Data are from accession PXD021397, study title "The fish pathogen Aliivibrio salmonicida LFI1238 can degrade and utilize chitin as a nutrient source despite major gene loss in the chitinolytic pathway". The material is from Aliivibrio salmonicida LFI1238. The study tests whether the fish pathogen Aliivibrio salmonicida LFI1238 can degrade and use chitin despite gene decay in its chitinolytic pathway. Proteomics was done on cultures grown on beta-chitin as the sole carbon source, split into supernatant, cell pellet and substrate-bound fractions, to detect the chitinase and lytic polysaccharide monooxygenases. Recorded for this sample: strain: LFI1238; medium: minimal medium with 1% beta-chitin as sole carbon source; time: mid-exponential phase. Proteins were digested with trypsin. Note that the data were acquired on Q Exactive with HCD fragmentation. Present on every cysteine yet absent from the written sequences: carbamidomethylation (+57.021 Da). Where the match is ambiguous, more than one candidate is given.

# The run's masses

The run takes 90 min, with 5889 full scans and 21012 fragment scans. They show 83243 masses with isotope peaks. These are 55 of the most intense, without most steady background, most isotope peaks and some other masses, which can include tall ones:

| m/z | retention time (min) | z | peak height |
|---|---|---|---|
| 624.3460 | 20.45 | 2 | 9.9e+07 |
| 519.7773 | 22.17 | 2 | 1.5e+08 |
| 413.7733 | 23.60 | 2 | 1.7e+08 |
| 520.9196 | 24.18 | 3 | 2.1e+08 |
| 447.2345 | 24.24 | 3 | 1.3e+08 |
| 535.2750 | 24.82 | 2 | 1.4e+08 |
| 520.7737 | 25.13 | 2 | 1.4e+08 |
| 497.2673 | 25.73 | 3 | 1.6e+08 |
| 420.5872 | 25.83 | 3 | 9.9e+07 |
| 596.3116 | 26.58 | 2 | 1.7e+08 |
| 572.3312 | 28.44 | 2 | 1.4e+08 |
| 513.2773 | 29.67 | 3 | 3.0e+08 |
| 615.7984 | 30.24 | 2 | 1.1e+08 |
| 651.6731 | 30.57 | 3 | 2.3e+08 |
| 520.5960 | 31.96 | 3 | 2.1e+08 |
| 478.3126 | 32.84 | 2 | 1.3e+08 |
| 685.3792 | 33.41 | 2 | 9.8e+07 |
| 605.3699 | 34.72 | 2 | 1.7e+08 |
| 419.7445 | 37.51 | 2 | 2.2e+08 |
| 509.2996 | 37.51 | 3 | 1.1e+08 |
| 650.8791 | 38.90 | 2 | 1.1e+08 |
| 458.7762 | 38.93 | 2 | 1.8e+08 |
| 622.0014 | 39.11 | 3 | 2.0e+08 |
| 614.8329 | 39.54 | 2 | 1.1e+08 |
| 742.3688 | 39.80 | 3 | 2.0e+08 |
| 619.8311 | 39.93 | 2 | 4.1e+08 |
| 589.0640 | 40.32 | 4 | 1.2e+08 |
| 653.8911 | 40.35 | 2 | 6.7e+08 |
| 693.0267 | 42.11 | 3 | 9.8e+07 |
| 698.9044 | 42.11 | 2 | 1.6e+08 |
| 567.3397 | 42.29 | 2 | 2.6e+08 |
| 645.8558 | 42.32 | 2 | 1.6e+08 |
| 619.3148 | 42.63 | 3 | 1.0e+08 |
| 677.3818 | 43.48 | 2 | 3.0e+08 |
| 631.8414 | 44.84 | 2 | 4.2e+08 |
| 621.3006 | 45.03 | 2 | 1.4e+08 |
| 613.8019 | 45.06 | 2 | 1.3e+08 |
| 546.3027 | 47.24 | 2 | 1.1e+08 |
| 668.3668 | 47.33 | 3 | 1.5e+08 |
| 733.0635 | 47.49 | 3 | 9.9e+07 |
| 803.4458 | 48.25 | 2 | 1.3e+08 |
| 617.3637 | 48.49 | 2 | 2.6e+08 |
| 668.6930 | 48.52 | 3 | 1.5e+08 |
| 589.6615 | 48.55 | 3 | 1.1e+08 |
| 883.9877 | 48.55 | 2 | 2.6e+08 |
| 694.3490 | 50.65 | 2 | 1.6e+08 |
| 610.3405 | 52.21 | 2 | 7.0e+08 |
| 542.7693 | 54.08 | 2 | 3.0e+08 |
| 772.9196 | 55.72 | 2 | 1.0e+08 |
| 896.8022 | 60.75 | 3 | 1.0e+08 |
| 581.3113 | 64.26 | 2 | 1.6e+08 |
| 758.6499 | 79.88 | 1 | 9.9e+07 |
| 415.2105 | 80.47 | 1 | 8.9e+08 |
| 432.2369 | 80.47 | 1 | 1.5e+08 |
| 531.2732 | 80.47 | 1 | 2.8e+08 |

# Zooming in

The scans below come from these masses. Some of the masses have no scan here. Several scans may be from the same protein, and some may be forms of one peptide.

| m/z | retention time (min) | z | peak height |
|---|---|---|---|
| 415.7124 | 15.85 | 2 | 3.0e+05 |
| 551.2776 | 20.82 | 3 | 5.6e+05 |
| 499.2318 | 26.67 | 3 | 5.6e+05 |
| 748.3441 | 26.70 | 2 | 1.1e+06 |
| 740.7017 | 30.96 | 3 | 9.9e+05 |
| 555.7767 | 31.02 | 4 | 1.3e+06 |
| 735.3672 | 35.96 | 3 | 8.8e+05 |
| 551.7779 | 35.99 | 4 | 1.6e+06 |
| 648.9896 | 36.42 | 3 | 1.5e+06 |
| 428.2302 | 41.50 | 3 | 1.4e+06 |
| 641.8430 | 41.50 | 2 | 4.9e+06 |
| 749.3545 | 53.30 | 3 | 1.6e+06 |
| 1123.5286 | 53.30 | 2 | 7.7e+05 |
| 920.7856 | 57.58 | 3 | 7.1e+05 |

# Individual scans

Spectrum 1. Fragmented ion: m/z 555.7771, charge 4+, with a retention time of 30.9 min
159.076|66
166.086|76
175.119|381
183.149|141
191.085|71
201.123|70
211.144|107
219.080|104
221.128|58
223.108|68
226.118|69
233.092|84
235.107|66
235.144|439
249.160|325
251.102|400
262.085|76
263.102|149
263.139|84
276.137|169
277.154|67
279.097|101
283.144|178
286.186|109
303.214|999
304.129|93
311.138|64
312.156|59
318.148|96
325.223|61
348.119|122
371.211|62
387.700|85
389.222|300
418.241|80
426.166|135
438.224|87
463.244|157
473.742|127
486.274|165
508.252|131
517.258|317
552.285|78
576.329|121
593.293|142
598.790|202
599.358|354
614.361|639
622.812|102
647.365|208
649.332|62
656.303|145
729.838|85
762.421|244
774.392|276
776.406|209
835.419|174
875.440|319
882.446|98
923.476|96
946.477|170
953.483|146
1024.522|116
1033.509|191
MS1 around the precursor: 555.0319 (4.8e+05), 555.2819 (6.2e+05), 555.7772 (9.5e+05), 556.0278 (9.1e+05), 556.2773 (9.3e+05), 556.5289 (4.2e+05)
Matches: {"M[Oxidation]KLPIYFDYSATCPVDKR": "confident"}
Source protein: Cysteine desulfurase IscS (iscS, B6EGX5)
Identified fragments: 175.119 [y1 +R]; 303.214 [y2 +K]; 418.241 [y3 +D]; 614.361 [y5 +PV]; 774.392 [y6 +C]; 387.700 [y6++]; 875.440 [y7 +T]; 438.224 [y7++]; 946.477 [y8 +A]; 473.742 [y8++]; 1033.509 [y9 +S]; 517.258 [y9++]; 598.790 [y10++ +Y]; 656.303 [y11++ +D]; 729.838 [y12++ +F]; 276.137 [b2 +M[Oxidation]K]; 389.222 [b3 +L]; 486.274 [b4 +P]; 599.358 [b5 +I]; 762.421 [b6 +Y]; 1024.522 [b8 +FD]; 286.186 [y2-NH3]; 508.252 [y9-H2O++]; 325.223 [b3-CH4SO]; 371.211 [b3-H2O]; 159.076 [int SA]; 183.149 [int LP-CO]; 211.144 [int LP]; 223.108 [int YS-CO]; 233.092 [int YS-H2O]; 235.107 [int FD-CO]; 249.160 [int IY-CO]; 251.102 [int YS]; 262.085 [int TC]; 263.102 [int FD]; 277.154 [int IY]; 279.097 [int DY]; 283.144 [int YF-CO]; 311.138 [int YF]; 312.156 [int PVD]; 426.166 [int YFD]

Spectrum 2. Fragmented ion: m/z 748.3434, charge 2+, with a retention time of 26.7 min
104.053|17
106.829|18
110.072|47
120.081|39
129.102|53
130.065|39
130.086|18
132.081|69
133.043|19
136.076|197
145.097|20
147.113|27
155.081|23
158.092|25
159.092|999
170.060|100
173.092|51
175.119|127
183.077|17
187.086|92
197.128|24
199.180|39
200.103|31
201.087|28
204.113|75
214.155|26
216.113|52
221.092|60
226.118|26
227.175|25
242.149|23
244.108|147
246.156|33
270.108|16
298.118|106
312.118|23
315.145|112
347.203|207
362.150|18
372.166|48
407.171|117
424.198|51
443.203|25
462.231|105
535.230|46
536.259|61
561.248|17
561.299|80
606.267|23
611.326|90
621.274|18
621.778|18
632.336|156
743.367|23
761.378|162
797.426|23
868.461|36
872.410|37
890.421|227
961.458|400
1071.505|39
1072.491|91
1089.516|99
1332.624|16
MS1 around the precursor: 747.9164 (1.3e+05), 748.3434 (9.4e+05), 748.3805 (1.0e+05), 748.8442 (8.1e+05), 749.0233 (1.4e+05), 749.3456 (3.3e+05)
Matches: {"YGWQAEEAVDTAR": "confident"}
Source protein: Cysteine desulfurase IscS (iscS, B6EGX5)
Identified fragments: 175.119 [y1 +R]; 246.156 [y2 +A]; 347.203 [y3 +T]; 462.231 [y4 +D]; 561.299 [y5 +V]; 632.336 [y6 +A]; 761.378 [y7 +E]; 890.421 [y8 +E]; 961.458 [y9 +A]; 1089.516 [y10 +Q]; 1332.624 [y12 +GW]; 221.092 [b2 +YG]; 407.171 [b3 +W]; 535.230 [b4 +Q]; 606.267 [b5 +A]; 158.092 [y1-NH3]; 743.367 [y7-H2O]; 872.410 [y8-H2O]; 1071.505 [y10-H2O]; 1072.491 [y10-NH3]; 536.259 [y10-H2O++]; 145.097 [int TA-CO]; 155.081 [int TA-H2O]; 173.092 [int TA]; 183.077 [int AE-H2O]; 200.103 [int QA]; 201.087 [int AE]; 216.113 [int GW-CO]; 244.108 [int GW]; 315.145 [int WQ]; 372.166 [int GWQ]; 443.203 [int GWQA]; 136.076 [imm. Y]; 159.092 [imm. W]

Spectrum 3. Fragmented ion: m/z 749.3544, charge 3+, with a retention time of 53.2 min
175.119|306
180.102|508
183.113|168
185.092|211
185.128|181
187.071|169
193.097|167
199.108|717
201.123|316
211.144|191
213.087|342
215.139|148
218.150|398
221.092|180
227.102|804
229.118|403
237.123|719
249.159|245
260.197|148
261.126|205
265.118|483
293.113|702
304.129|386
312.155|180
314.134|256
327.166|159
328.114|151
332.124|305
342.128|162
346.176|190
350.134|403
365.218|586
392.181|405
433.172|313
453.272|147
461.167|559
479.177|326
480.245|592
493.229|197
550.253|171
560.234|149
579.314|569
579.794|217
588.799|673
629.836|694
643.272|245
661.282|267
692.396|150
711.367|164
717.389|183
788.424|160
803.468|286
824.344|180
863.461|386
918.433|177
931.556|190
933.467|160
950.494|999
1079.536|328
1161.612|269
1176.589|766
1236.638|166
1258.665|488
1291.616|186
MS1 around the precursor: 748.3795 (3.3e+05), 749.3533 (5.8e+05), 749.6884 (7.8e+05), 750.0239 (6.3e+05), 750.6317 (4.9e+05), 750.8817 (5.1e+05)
Matches: {"EGYEVTYLDPESNGLVDFAK": "confident"}
Source protein: Cysteine desulfurase IscS (iscS, B6EGX5)
Identified fragments: 218.150 [y2 +AK]; 365.218 [y3 +F]; 183.113 [y3++]; 480.245 [y4 +D]; 579.314 [y5 +V]; 692.396 [y6 +L]; 863.461 [y8 +NG]; 950.494 [y9 +S]; 1079.536 [y10 +E]; 1176.589 [y11 +P]; 588.799 [y11++]; 1291.616 [y12 +D]; 187.071 [b2 +EG]; 350.134 [b3 +Y]; 479.177 [b4 +E]; 201.123 [y2-NH3]; 933.467 [y9-NH3]; 579.794 [y11-H2O++]; 332.124 [b3-H2O]; 461.167 [b4-H2O]; 560.234 [b5-H2O]; 661.282 [b6-H2O]; 824.344 [b7-H2O]; 185.092 [int DP-CO]; 193.097 [int GY-CO]; 199.108 [int PE-CO]; 213.087 [int DP]; 221.092 [int GY]; 227.102 [int PE]; 229.118 [int EV]; 237.123 [int TY-CO]; 265.118 [int TY]; 293.113 [int YE]; 314.134 [int PES]; 342.128 [int DPE]; 392.181 [int YEV]; 493.229 [int YEVT]

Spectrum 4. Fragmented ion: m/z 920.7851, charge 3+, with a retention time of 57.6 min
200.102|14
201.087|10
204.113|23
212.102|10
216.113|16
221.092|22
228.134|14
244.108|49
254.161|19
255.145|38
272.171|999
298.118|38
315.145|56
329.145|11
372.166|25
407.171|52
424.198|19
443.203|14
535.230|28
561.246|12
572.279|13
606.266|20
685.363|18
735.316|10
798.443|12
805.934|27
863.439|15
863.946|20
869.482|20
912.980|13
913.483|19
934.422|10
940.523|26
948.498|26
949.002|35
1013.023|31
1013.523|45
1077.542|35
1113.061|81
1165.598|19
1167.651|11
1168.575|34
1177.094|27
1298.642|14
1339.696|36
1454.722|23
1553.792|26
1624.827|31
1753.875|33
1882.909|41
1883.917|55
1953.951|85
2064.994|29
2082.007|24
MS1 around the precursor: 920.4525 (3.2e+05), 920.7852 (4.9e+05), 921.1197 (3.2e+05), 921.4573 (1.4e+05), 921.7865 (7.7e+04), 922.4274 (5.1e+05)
Matches: {"YGWQAEEAVDTARDNIAALLNADPR via the M+1 peak": "confident"}
Source protein: Cysteine desulfurase IscS (iscS, B6EGX5)
Identified fragments: 272.171 [y2 +PR]; 572.279 [y5 +NAD]; 685.363 [y6 +L]; 798.443 [y7 +L]; 869.482 [y8 +A]; 940.523 [y9 +A]; 1167.651 [y11 +NI]; 805.934 [y15++]; 863.439 [y16++ +D]; 912.980 [y17++ +V]; 948.498 [y18++ +A]; 1013.023 [y19++ +E]; 1077.542 [y20++ +E]; 1113.061 [y21++ +A]; 1177.094 [y22++ +Q]; 1298.642 [y24++ +GW]; 221.092 [b2 +YG]; 407.171 [b3 +W]; 535.230 [b4 +Q]; 606.266 [b5 +A]; 735.316 [b6 +E]; 254.161 [y2-H2O]; 255.145 [y2-NH3]; 1168.575 [y22-NH3++]; 200.102 [int QA]; 201.087 [int AE]; 216.113 [int GW-CO]; 228.134 [int NI]; 244.108 [int GW]; 315.145 [int WQ]; 329.145 [int QAE]; 372.166 [int GWQ]; 443.203 [int GWQA]; 863.946 [y16++ iso1]; 913.483 [y17++ iso1]; 949.002 [y18++ iso1]; 1013.523 [y19++ iso1]

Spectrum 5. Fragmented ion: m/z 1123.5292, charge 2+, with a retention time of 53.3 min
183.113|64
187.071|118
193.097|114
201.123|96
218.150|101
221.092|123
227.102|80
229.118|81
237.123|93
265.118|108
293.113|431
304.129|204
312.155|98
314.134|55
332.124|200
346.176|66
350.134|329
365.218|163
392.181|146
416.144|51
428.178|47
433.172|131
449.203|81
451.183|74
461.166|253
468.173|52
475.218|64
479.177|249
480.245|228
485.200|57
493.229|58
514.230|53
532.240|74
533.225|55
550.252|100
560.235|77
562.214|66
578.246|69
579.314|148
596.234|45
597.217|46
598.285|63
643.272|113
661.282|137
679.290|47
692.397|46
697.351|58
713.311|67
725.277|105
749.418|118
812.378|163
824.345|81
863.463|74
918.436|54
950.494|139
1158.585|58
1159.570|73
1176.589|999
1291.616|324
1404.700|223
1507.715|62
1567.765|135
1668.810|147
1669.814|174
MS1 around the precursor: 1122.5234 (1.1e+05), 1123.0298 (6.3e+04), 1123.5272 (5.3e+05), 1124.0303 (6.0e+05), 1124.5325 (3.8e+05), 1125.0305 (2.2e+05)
The same neutral mass as scan 3, at another charge and at about the same time. Shared peaks include scan 3's y3, y4, y5, y6, y8, y9, y11 and y12.
Matches: {"EGYEVTYLDPESNGLVDFAK": "confident"}
Source protein: Cysteine desulfurase IscS (iscS, B6EGX5)
Identified fragments: 218.150 [y2 +AK]; 365.218 [y3 +F]; 480.245 [y4 +D]; 579.314 [y5 +V]; 692.397 [y6 +L]; 749.418 [y7 +G]; 863.463 [y8 +N]; 950.494 [y9 +S]; 1176.589 [y11 +PE]; 1291.616 [y12 +D]; 1404.700 [y13 +L]; 1567.765 [y14 +Y]; 1668.810 [y15 +T]; 187.071 [b2 +EG]; 350.134 [b3 +Y]; 479.177 [b4 +E]; 578.246 [b5 +V]; 679.290 [b6 +T]; 201.123 [y2-NH3]; 1158.585 [y11-H2O]; 1159.570 [y11-NH3]; 332.124 [b3-H2O]; 461.166 [b4-H2O]; 560.235 [b5-H2O]; 661.282 [b6-H2O]; 824.345 [b7-H2O]; 451.183 [a4]; 550.252 [a5]; 193.097 [int GY-CO]; 221.092 [int GY]; 227.102 [int PE]; 229.118 [int EV]; 237.123 [int TY-CO]; 265.118 [int TY]; 293.113 [int YE]; 314.134 [int PES]; 392.181 [int YEV]; 428.178 [int PESN]; 449.203 [int GYEV]; 485.200 [int PESNG]; 493.229 [int YEVT]; 598.285 [int PESNGL]; 1669.814 [y15 iso1]

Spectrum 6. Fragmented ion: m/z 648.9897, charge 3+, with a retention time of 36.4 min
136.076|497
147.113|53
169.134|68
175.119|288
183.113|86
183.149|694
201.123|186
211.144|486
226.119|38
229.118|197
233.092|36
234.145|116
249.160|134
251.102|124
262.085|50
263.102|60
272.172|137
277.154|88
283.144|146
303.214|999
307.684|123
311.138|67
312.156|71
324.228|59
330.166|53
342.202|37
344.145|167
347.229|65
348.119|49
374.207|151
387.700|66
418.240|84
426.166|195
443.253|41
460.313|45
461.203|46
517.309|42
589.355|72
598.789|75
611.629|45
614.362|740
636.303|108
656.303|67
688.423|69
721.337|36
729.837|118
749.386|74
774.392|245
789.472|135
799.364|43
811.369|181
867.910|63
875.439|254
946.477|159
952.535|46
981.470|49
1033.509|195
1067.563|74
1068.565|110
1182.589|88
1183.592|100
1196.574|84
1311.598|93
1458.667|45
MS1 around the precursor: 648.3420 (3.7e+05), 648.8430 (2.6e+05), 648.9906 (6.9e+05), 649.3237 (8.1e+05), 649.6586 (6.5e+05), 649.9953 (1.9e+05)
Compared with scan 1, the neutral mass is about 275.13 Da lighter. Shared peaks include that scan's y6, y6++, y7, y8, y9, y10++, y11++ and y12++. Moved by the same mass: scan 1's b4 to 211.144 (b2 here), b5 to 324.228 (b3 here), b8 to 749.386 (b6 here).
Matches: {"LPIYFDYSATCPVDKR": "confident"}
Source protein: Cysteine desulfurase IscS (iscS, B6EGX5)
Identified fragments: 175.119 [y1 +R]; 303.214 [y2 +K]; 418.240 [y3 +D]; 517.309 [y4 +V]; 614.362 [y5 +P]; 307.684 [y5++]; 774.392 [y6 +C]; 387.700 [y6++]; 875.439 [y7 +T]; 946.477 [y8 +A]; 1033.509 [y9 +S]; 1196.574 [y10 +Y]; 598.789 [y10++]; 1311.598 [y11 +D]; 656.303 [y11++]; 1458.667 [y12 +F]; 729.837 [y12++]; 811.369 [y13++ +Y]; 867.910 [y14++ +I]; 211.144 [b2 +LP]; 324.228 [b3 +I]; 749.386 [b6 +YFD]; 981.470 [b8-H2O]; 183.149 [a2]; 233.092 [int YS-H2O]; 249.160 [int IY-CO]; 251.102 [int YS]; 262.085 [int TC]; 263.102 [int FD]; 277.154 [int IY]; 283.144 [int YF-CO]; 311.138 [int YF]; 312.156 [int PVD]; 374.207 [int PIY]; 426.166 [int YFD]; 636.303 [int PIYFD]; 799.364 [int PIYFDY]; 136.076 [imm. Y]

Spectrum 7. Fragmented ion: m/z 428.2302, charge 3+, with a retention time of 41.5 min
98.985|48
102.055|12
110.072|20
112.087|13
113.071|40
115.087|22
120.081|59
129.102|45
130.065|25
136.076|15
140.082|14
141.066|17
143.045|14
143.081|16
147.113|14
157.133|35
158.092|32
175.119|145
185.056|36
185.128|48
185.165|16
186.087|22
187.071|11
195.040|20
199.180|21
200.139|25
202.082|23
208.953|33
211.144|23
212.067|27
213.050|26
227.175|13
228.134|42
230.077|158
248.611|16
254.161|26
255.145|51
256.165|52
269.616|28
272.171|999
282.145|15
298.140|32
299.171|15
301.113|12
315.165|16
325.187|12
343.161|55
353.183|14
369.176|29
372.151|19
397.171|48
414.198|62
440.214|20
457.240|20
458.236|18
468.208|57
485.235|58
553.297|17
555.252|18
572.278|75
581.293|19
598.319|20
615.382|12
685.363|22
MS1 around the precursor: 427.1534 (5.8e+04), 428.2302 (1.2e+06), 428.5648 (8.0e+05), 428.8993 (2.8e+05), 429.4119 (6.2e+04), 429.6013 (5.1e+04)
Matches: {"DNIAALLNADPR": "confident"}
Source protein: Cysteine desulfurase IscS (iscS, B6EGX5)
Identified fragments: 175.119 [y1 +R]; 272.171 [y2 +P]; 458.236 [y4 +AD]; 572.278 [y5 +N]; 685.363 [y6 +L]; 230.077 [b2 +DN]; 343.161 [b3 +I]; 414.198 [b4 +A]; 485.235 [b5 +A]; 598.319 [b6 +L]; 158.092 [y1-NH3]; 254.161 [y2-H2O]; 255.145 [y2-NH3]; 555.252 [y5-NH3]; 212.067 [b2-H2O]; 213.050 [b2-NH3]; 397.171 [b4-NH3]; 468.208 [b5-NH3]; 581.293 [b6-NH3]; 202.082 [a2]; 315.165 [a3]; 457.240 [a5]; 115.087 [int AA-CO]; 143.081 [int AA]; 157.133 [int IA-CO]; 185.128 [int IA]; 186.087 [int NA]; 187.071 [int AD]; 199.180 [int LL-CO]; 200.139 [int NI-CO]; 227.175 [int LL]; 228.134 [int NI]; 256.165 [int IAA]; 299.171 [int NIA]; 301.113 [int NAD]; 112.087 [imm. R-NH3]

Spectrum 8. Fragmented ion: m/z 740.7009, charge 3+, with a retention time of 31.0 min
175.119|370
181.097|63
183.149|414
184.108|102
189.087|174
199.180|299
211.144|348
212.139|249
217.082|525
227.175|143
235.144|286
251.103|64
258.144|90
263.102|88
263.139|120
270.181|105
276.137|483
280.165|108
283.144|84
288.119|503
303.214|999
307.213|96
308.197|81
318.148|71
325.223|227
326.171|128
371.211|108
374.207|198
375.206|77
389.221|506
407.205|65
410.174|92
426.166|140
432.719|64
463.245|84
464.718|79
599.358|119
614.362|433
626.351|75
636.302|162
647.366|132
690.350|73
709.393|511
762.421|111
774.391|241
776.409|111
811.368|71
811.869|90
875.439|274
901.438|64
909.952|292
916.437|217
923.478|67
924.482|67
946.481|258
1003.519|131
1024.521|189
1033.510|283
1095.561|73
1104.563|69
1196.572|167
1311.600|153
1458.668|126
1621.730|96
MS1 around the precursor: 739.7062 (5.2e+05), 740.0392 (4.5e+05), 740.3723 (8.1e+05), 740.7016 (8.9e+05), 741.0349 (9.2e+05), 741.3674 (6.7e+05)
The same neutral mass as scan 1, at another charge and at about the same time. The peaks in common include scan 1's b8, y1, y2, y5, y6, y7, y8 and y9.
Matches: {"M[Oxidation]KLPIYFDYSATCPVDKR": "confident"}
Source protein: Cysteine desulfurase IscS (iscS, B6EGX5)
Identified fragments: 175.119 [y1 +R]; 303.214 [y2 +K]; 614.362 [y5 +PVD]; 774.391 [y6 +C]; 875.439 [y7 +T]; 946.481 [y8 +A]; 1033.510 [y9 +S]; 1196.572 [y10 +Y]; 1311.600 [y11 +D]; 1458.668 [y12 +F]; 1621.730 [y13 +Y]; 811.368 [y13++]; 916.437 [y15++ +PI]; 276.137 [b2 +M[Oxidation]K]; 389.221 [b3 +L]; 599.358 [b5 +PI]; 762.421 [b6 +Y]; 1024.521 [b8 +FD]; 212.139 [b2-CH4SO]; 325.223 [b3-CH4SO]; 371.211 [b3-H2O]; 183.149 [int LP-CO]; 211.144 [int LP]; 251.103 [int YS]; 263.102 [int FD]; 374.207 [int PIY]; 426.166 [int YFD]; 636.302 [int PIYFD]; 811.869 [y13++ iso1]

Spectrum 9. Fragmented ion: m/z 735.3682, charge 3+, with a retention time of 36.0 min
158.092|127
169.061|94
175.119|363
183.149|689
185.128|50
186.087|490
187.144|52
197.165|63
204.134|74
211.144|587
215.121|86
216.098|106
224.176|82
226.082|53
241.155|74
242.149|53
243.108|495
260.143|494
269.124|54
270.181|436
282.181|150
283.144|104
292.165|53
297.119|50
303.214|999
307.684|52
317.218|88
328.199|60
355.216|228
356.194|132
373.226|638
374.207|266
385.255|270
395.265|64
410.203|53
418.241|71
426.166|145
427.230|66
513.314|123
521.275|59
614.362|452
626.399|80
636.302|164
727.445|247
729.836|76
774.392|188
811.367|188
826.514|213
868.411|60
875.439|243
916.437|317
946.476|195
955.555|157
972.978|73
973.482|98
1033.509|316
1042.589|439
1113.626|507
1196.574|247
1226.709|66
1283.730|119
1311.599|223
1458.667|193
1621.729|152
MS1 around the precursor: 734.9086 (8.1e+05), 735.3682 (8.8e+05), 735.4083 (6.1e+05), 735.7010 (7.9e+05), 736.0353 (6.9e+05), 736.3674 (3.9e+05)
Relative to scan 1, the neutral mass is about 16.00 Da lighter. The peaks in common include that scan's y2, y3, y5, y6, y7, y8, y9 and y12++. Shifted by that mass: that scan's b2 to 260.143, b3 to 373.226.
Matches: {"MKLPIYFDYSATCPVDKR": "confident"}
Source protein: Cysteine desulfurase IscS (iscS, B6EGX5)
Identified fragments: 175.119 [y1 +R]; 303.214 [y2 +K]; 418.241 [y3 +D]; 614.362 [y5 +PV]; 307.684 [y5++]; 774.392 [y6 +C]; 875.439 [y7 +T]; 946.476 [y8 +A]; 1033.509 [y9 +S]; 1196.574 [y10 +Y]; 1311.599 [y11 +D]; 1458.667 [y12 +F]; 729.836 [y12++]; 1621.729 [y13 +Y]; 811.367 [y13++]; 916.437 [y15++ +PI]; 972.978 [y16++ +L]; 260.143 [b2 +MK]; 373.226 [b3 +L]; 158.092 [y1-NH3]; 355.216 [b3-H2O]; 183.149 [int LP-CO]; 211.144 [int LP]; 374.207 [int PIY]; 426.166 [int YFD]; 521.275 [int PIYF]; 636.302 [int PIYFD]; 973.482 [y16++ iso1]
Likely interfering peptide: NAGLASEVTLQPLR/2 at m/z 734.91, with 186.087 [b2]; 243.108 [b3]; 356.194 [b4]; 385.255 [y3]; 427.230 [b5]; 513.314 [y4]; 626.399 [y5]; 727.445 [y6]; 826.514 [y7]; 955.555 [y8]; 1042.589 [y9]; 1113.626 [y10]; 1226.709 [y11]; 1283.730 [y12]

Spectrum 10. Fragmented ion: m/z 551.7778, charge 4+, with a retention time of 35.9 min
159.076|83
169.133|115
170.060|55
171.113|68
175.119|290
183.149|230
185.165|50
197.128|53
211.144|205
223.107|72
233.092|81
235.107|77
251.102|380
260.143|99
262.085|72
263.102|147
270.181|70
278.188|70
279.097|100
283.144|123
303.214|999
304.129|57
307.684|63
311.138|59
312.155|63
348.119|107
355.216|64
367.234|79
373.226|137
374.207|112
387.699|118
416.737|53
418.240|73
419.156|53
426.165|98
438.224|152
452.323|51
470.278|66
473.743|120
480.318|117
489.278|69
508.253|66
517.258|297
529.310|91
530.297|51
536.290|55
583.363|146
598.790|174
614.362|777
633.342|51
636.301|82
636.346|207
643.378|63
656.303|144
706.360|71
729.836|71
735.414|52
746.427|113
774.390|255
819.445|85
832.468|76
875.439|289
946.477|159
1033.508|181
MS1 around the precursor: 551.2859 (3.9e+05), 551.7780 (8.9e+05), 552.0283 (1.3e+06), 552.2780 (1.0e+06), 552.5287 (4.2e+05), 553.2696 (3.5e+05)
The same neutral mass as scan 9, in a different charge state and at about the same time. Recurring here: scan 9's y3, y5, y5++, y6, y7, y8, y9 and y12++.
Matches: {"MKLPIYFDYSATCPVDKR": "confident"}
Source protein: Cysteine desulfurase IscS (iscS, B6EGX5)
Identified fragments: 175.119 [y1 +R]; 303.214 [y2 +K]; 418.240 [y3 +D]; 614.362 [y5 +PV]; 307.684 [y5++]; 774.390 [y6 +C]; 387.699 [y6++]; 875.439 [y7 +T]; 438.224 [y7++]; 946.477 [y8 +A]; 473.743 [y8++]; 1033.508 [y9 +S]; 517.258 [y9++]; 598.790 [y10++ +Y]; 656.303 [y11++ +D]; 729.836 [y12++ +F]; 260.143 [b2 +MK]; 373.226 [b3 +L]; 470.278 [b4 +P]; 583.363 [b5 +I]; 746.427 [b6 +Y]; 508.253 [y9-H2O++]; 355.216 [b3-H2O]; 159.076 [int SA]; 169.133 [int PV-CO]; 183.149 [int LP-CO]; 197.128 [int PV]; 211.144 [int LP]; 223.107 [int YS-CO]; 233.092 [int YS-H2O]; 235.107 [int FD-CO]; 251.102 [int YS]; 262.085 [int TC]; 263.102 [int FD]; 279.097 [int DY]; 283.144 [int YF-CO]; 311.138 [int YF]; 312.155 [int PVD]; 374.207 [int PIY]; 426.165 [int YFD]; 452.323 [int KLPI]; 636.301 [int PIYFD]

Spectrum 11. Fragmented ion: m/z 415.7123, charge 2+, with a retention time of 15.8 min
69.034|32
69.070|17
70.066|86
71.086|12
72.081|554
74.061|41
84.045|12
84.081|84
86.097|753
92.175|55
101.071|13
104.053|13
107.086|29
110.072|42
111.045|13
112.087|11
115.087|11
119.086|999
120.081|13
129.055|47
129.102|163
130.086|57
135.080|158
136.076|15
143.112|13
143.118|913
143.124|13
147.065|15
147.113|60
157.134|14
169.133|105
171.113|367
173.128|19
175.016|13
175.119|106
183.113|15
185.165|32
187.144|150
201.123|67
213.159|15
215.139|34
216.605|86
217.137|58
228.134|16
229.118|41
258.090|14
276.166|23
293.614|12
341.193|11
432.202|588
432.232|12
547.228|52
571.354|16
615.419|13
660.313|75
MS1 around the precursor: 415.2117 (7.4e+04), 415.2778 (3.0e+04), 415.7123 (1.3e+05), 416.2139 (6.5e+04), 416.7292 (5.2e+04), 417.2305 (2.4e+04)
Matches: {"AVLDPCR": "fairly confident"}
Source protein: Cysteine desulfurase IscS (iscS, B6EGX5)
Identified fragments: 175.119 [y1 +R]; 432.202 [y3 +PC]; 547.228 [y4 +D]; 660.313 [y5 +L]; 171.113 [b2 +AV]; 143.118 [a2]; 185.165 [int VL-CO]; 201.123 [int LD-CO]; 213.159 [int VL]; 229.118 [int LD]; 258.090 [int PC]; 70.066 [imm. P]; 72.081 [imm. V]; 86.097 [imm. L/I]; 112.087 [imm. R-NH3]

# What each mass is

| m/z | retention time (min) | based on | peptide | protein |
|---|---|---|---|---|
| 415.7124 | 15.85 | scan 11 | AVLDPCR | iscS |
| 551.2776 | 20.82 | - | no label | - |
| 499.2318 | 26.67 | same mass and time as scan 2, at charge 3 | YGWQAEEAVDTAR | iscS |
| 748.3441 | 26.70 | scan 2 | YGWQAEEAVDTAR | iscS |
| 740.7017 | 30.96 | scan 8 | M[Oxidation]KLPIYFDYSATCPVDKR | iscS |
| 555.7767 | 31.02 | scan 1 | M[Oxidation]KLPIYFDYSATCPVDKR | iscS |
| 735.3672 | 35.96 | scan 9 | MKLPIYFDYSATCPVDKR | iscS |
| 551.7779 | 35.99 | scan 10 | MKLPIYFDYSATCPVDKR | iscS |
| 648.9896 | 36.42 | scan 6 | LPIYFDYSATCPVDKR | iscS |
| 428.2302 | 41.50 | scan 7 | DNIAALLNADPR | iscS |
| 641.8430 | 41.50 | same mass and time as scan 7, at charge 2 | DNIAALLNADPR | iscS |
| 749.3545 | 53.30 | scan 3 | EGYEVTYLDPESNGLVDFAK | iscS |
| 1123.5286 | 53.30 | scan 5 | EGYEVTYLDPESNGLVDFAK | iscS |
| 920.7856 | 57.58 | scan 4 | YGWQAEEAVDTARDNIAALLNADPR via the M+1 peak | iscS |

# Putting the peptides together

- Scans 1, 2, 3, 4, 5, 6, 7, 8, 9, 10 and 11: 7 peptides of Cysteine desulfurase IscS (iscS, B6EGX5). These scans cover residues 3-20, 45-69, 108-114 and 119-138 of its 406 residues.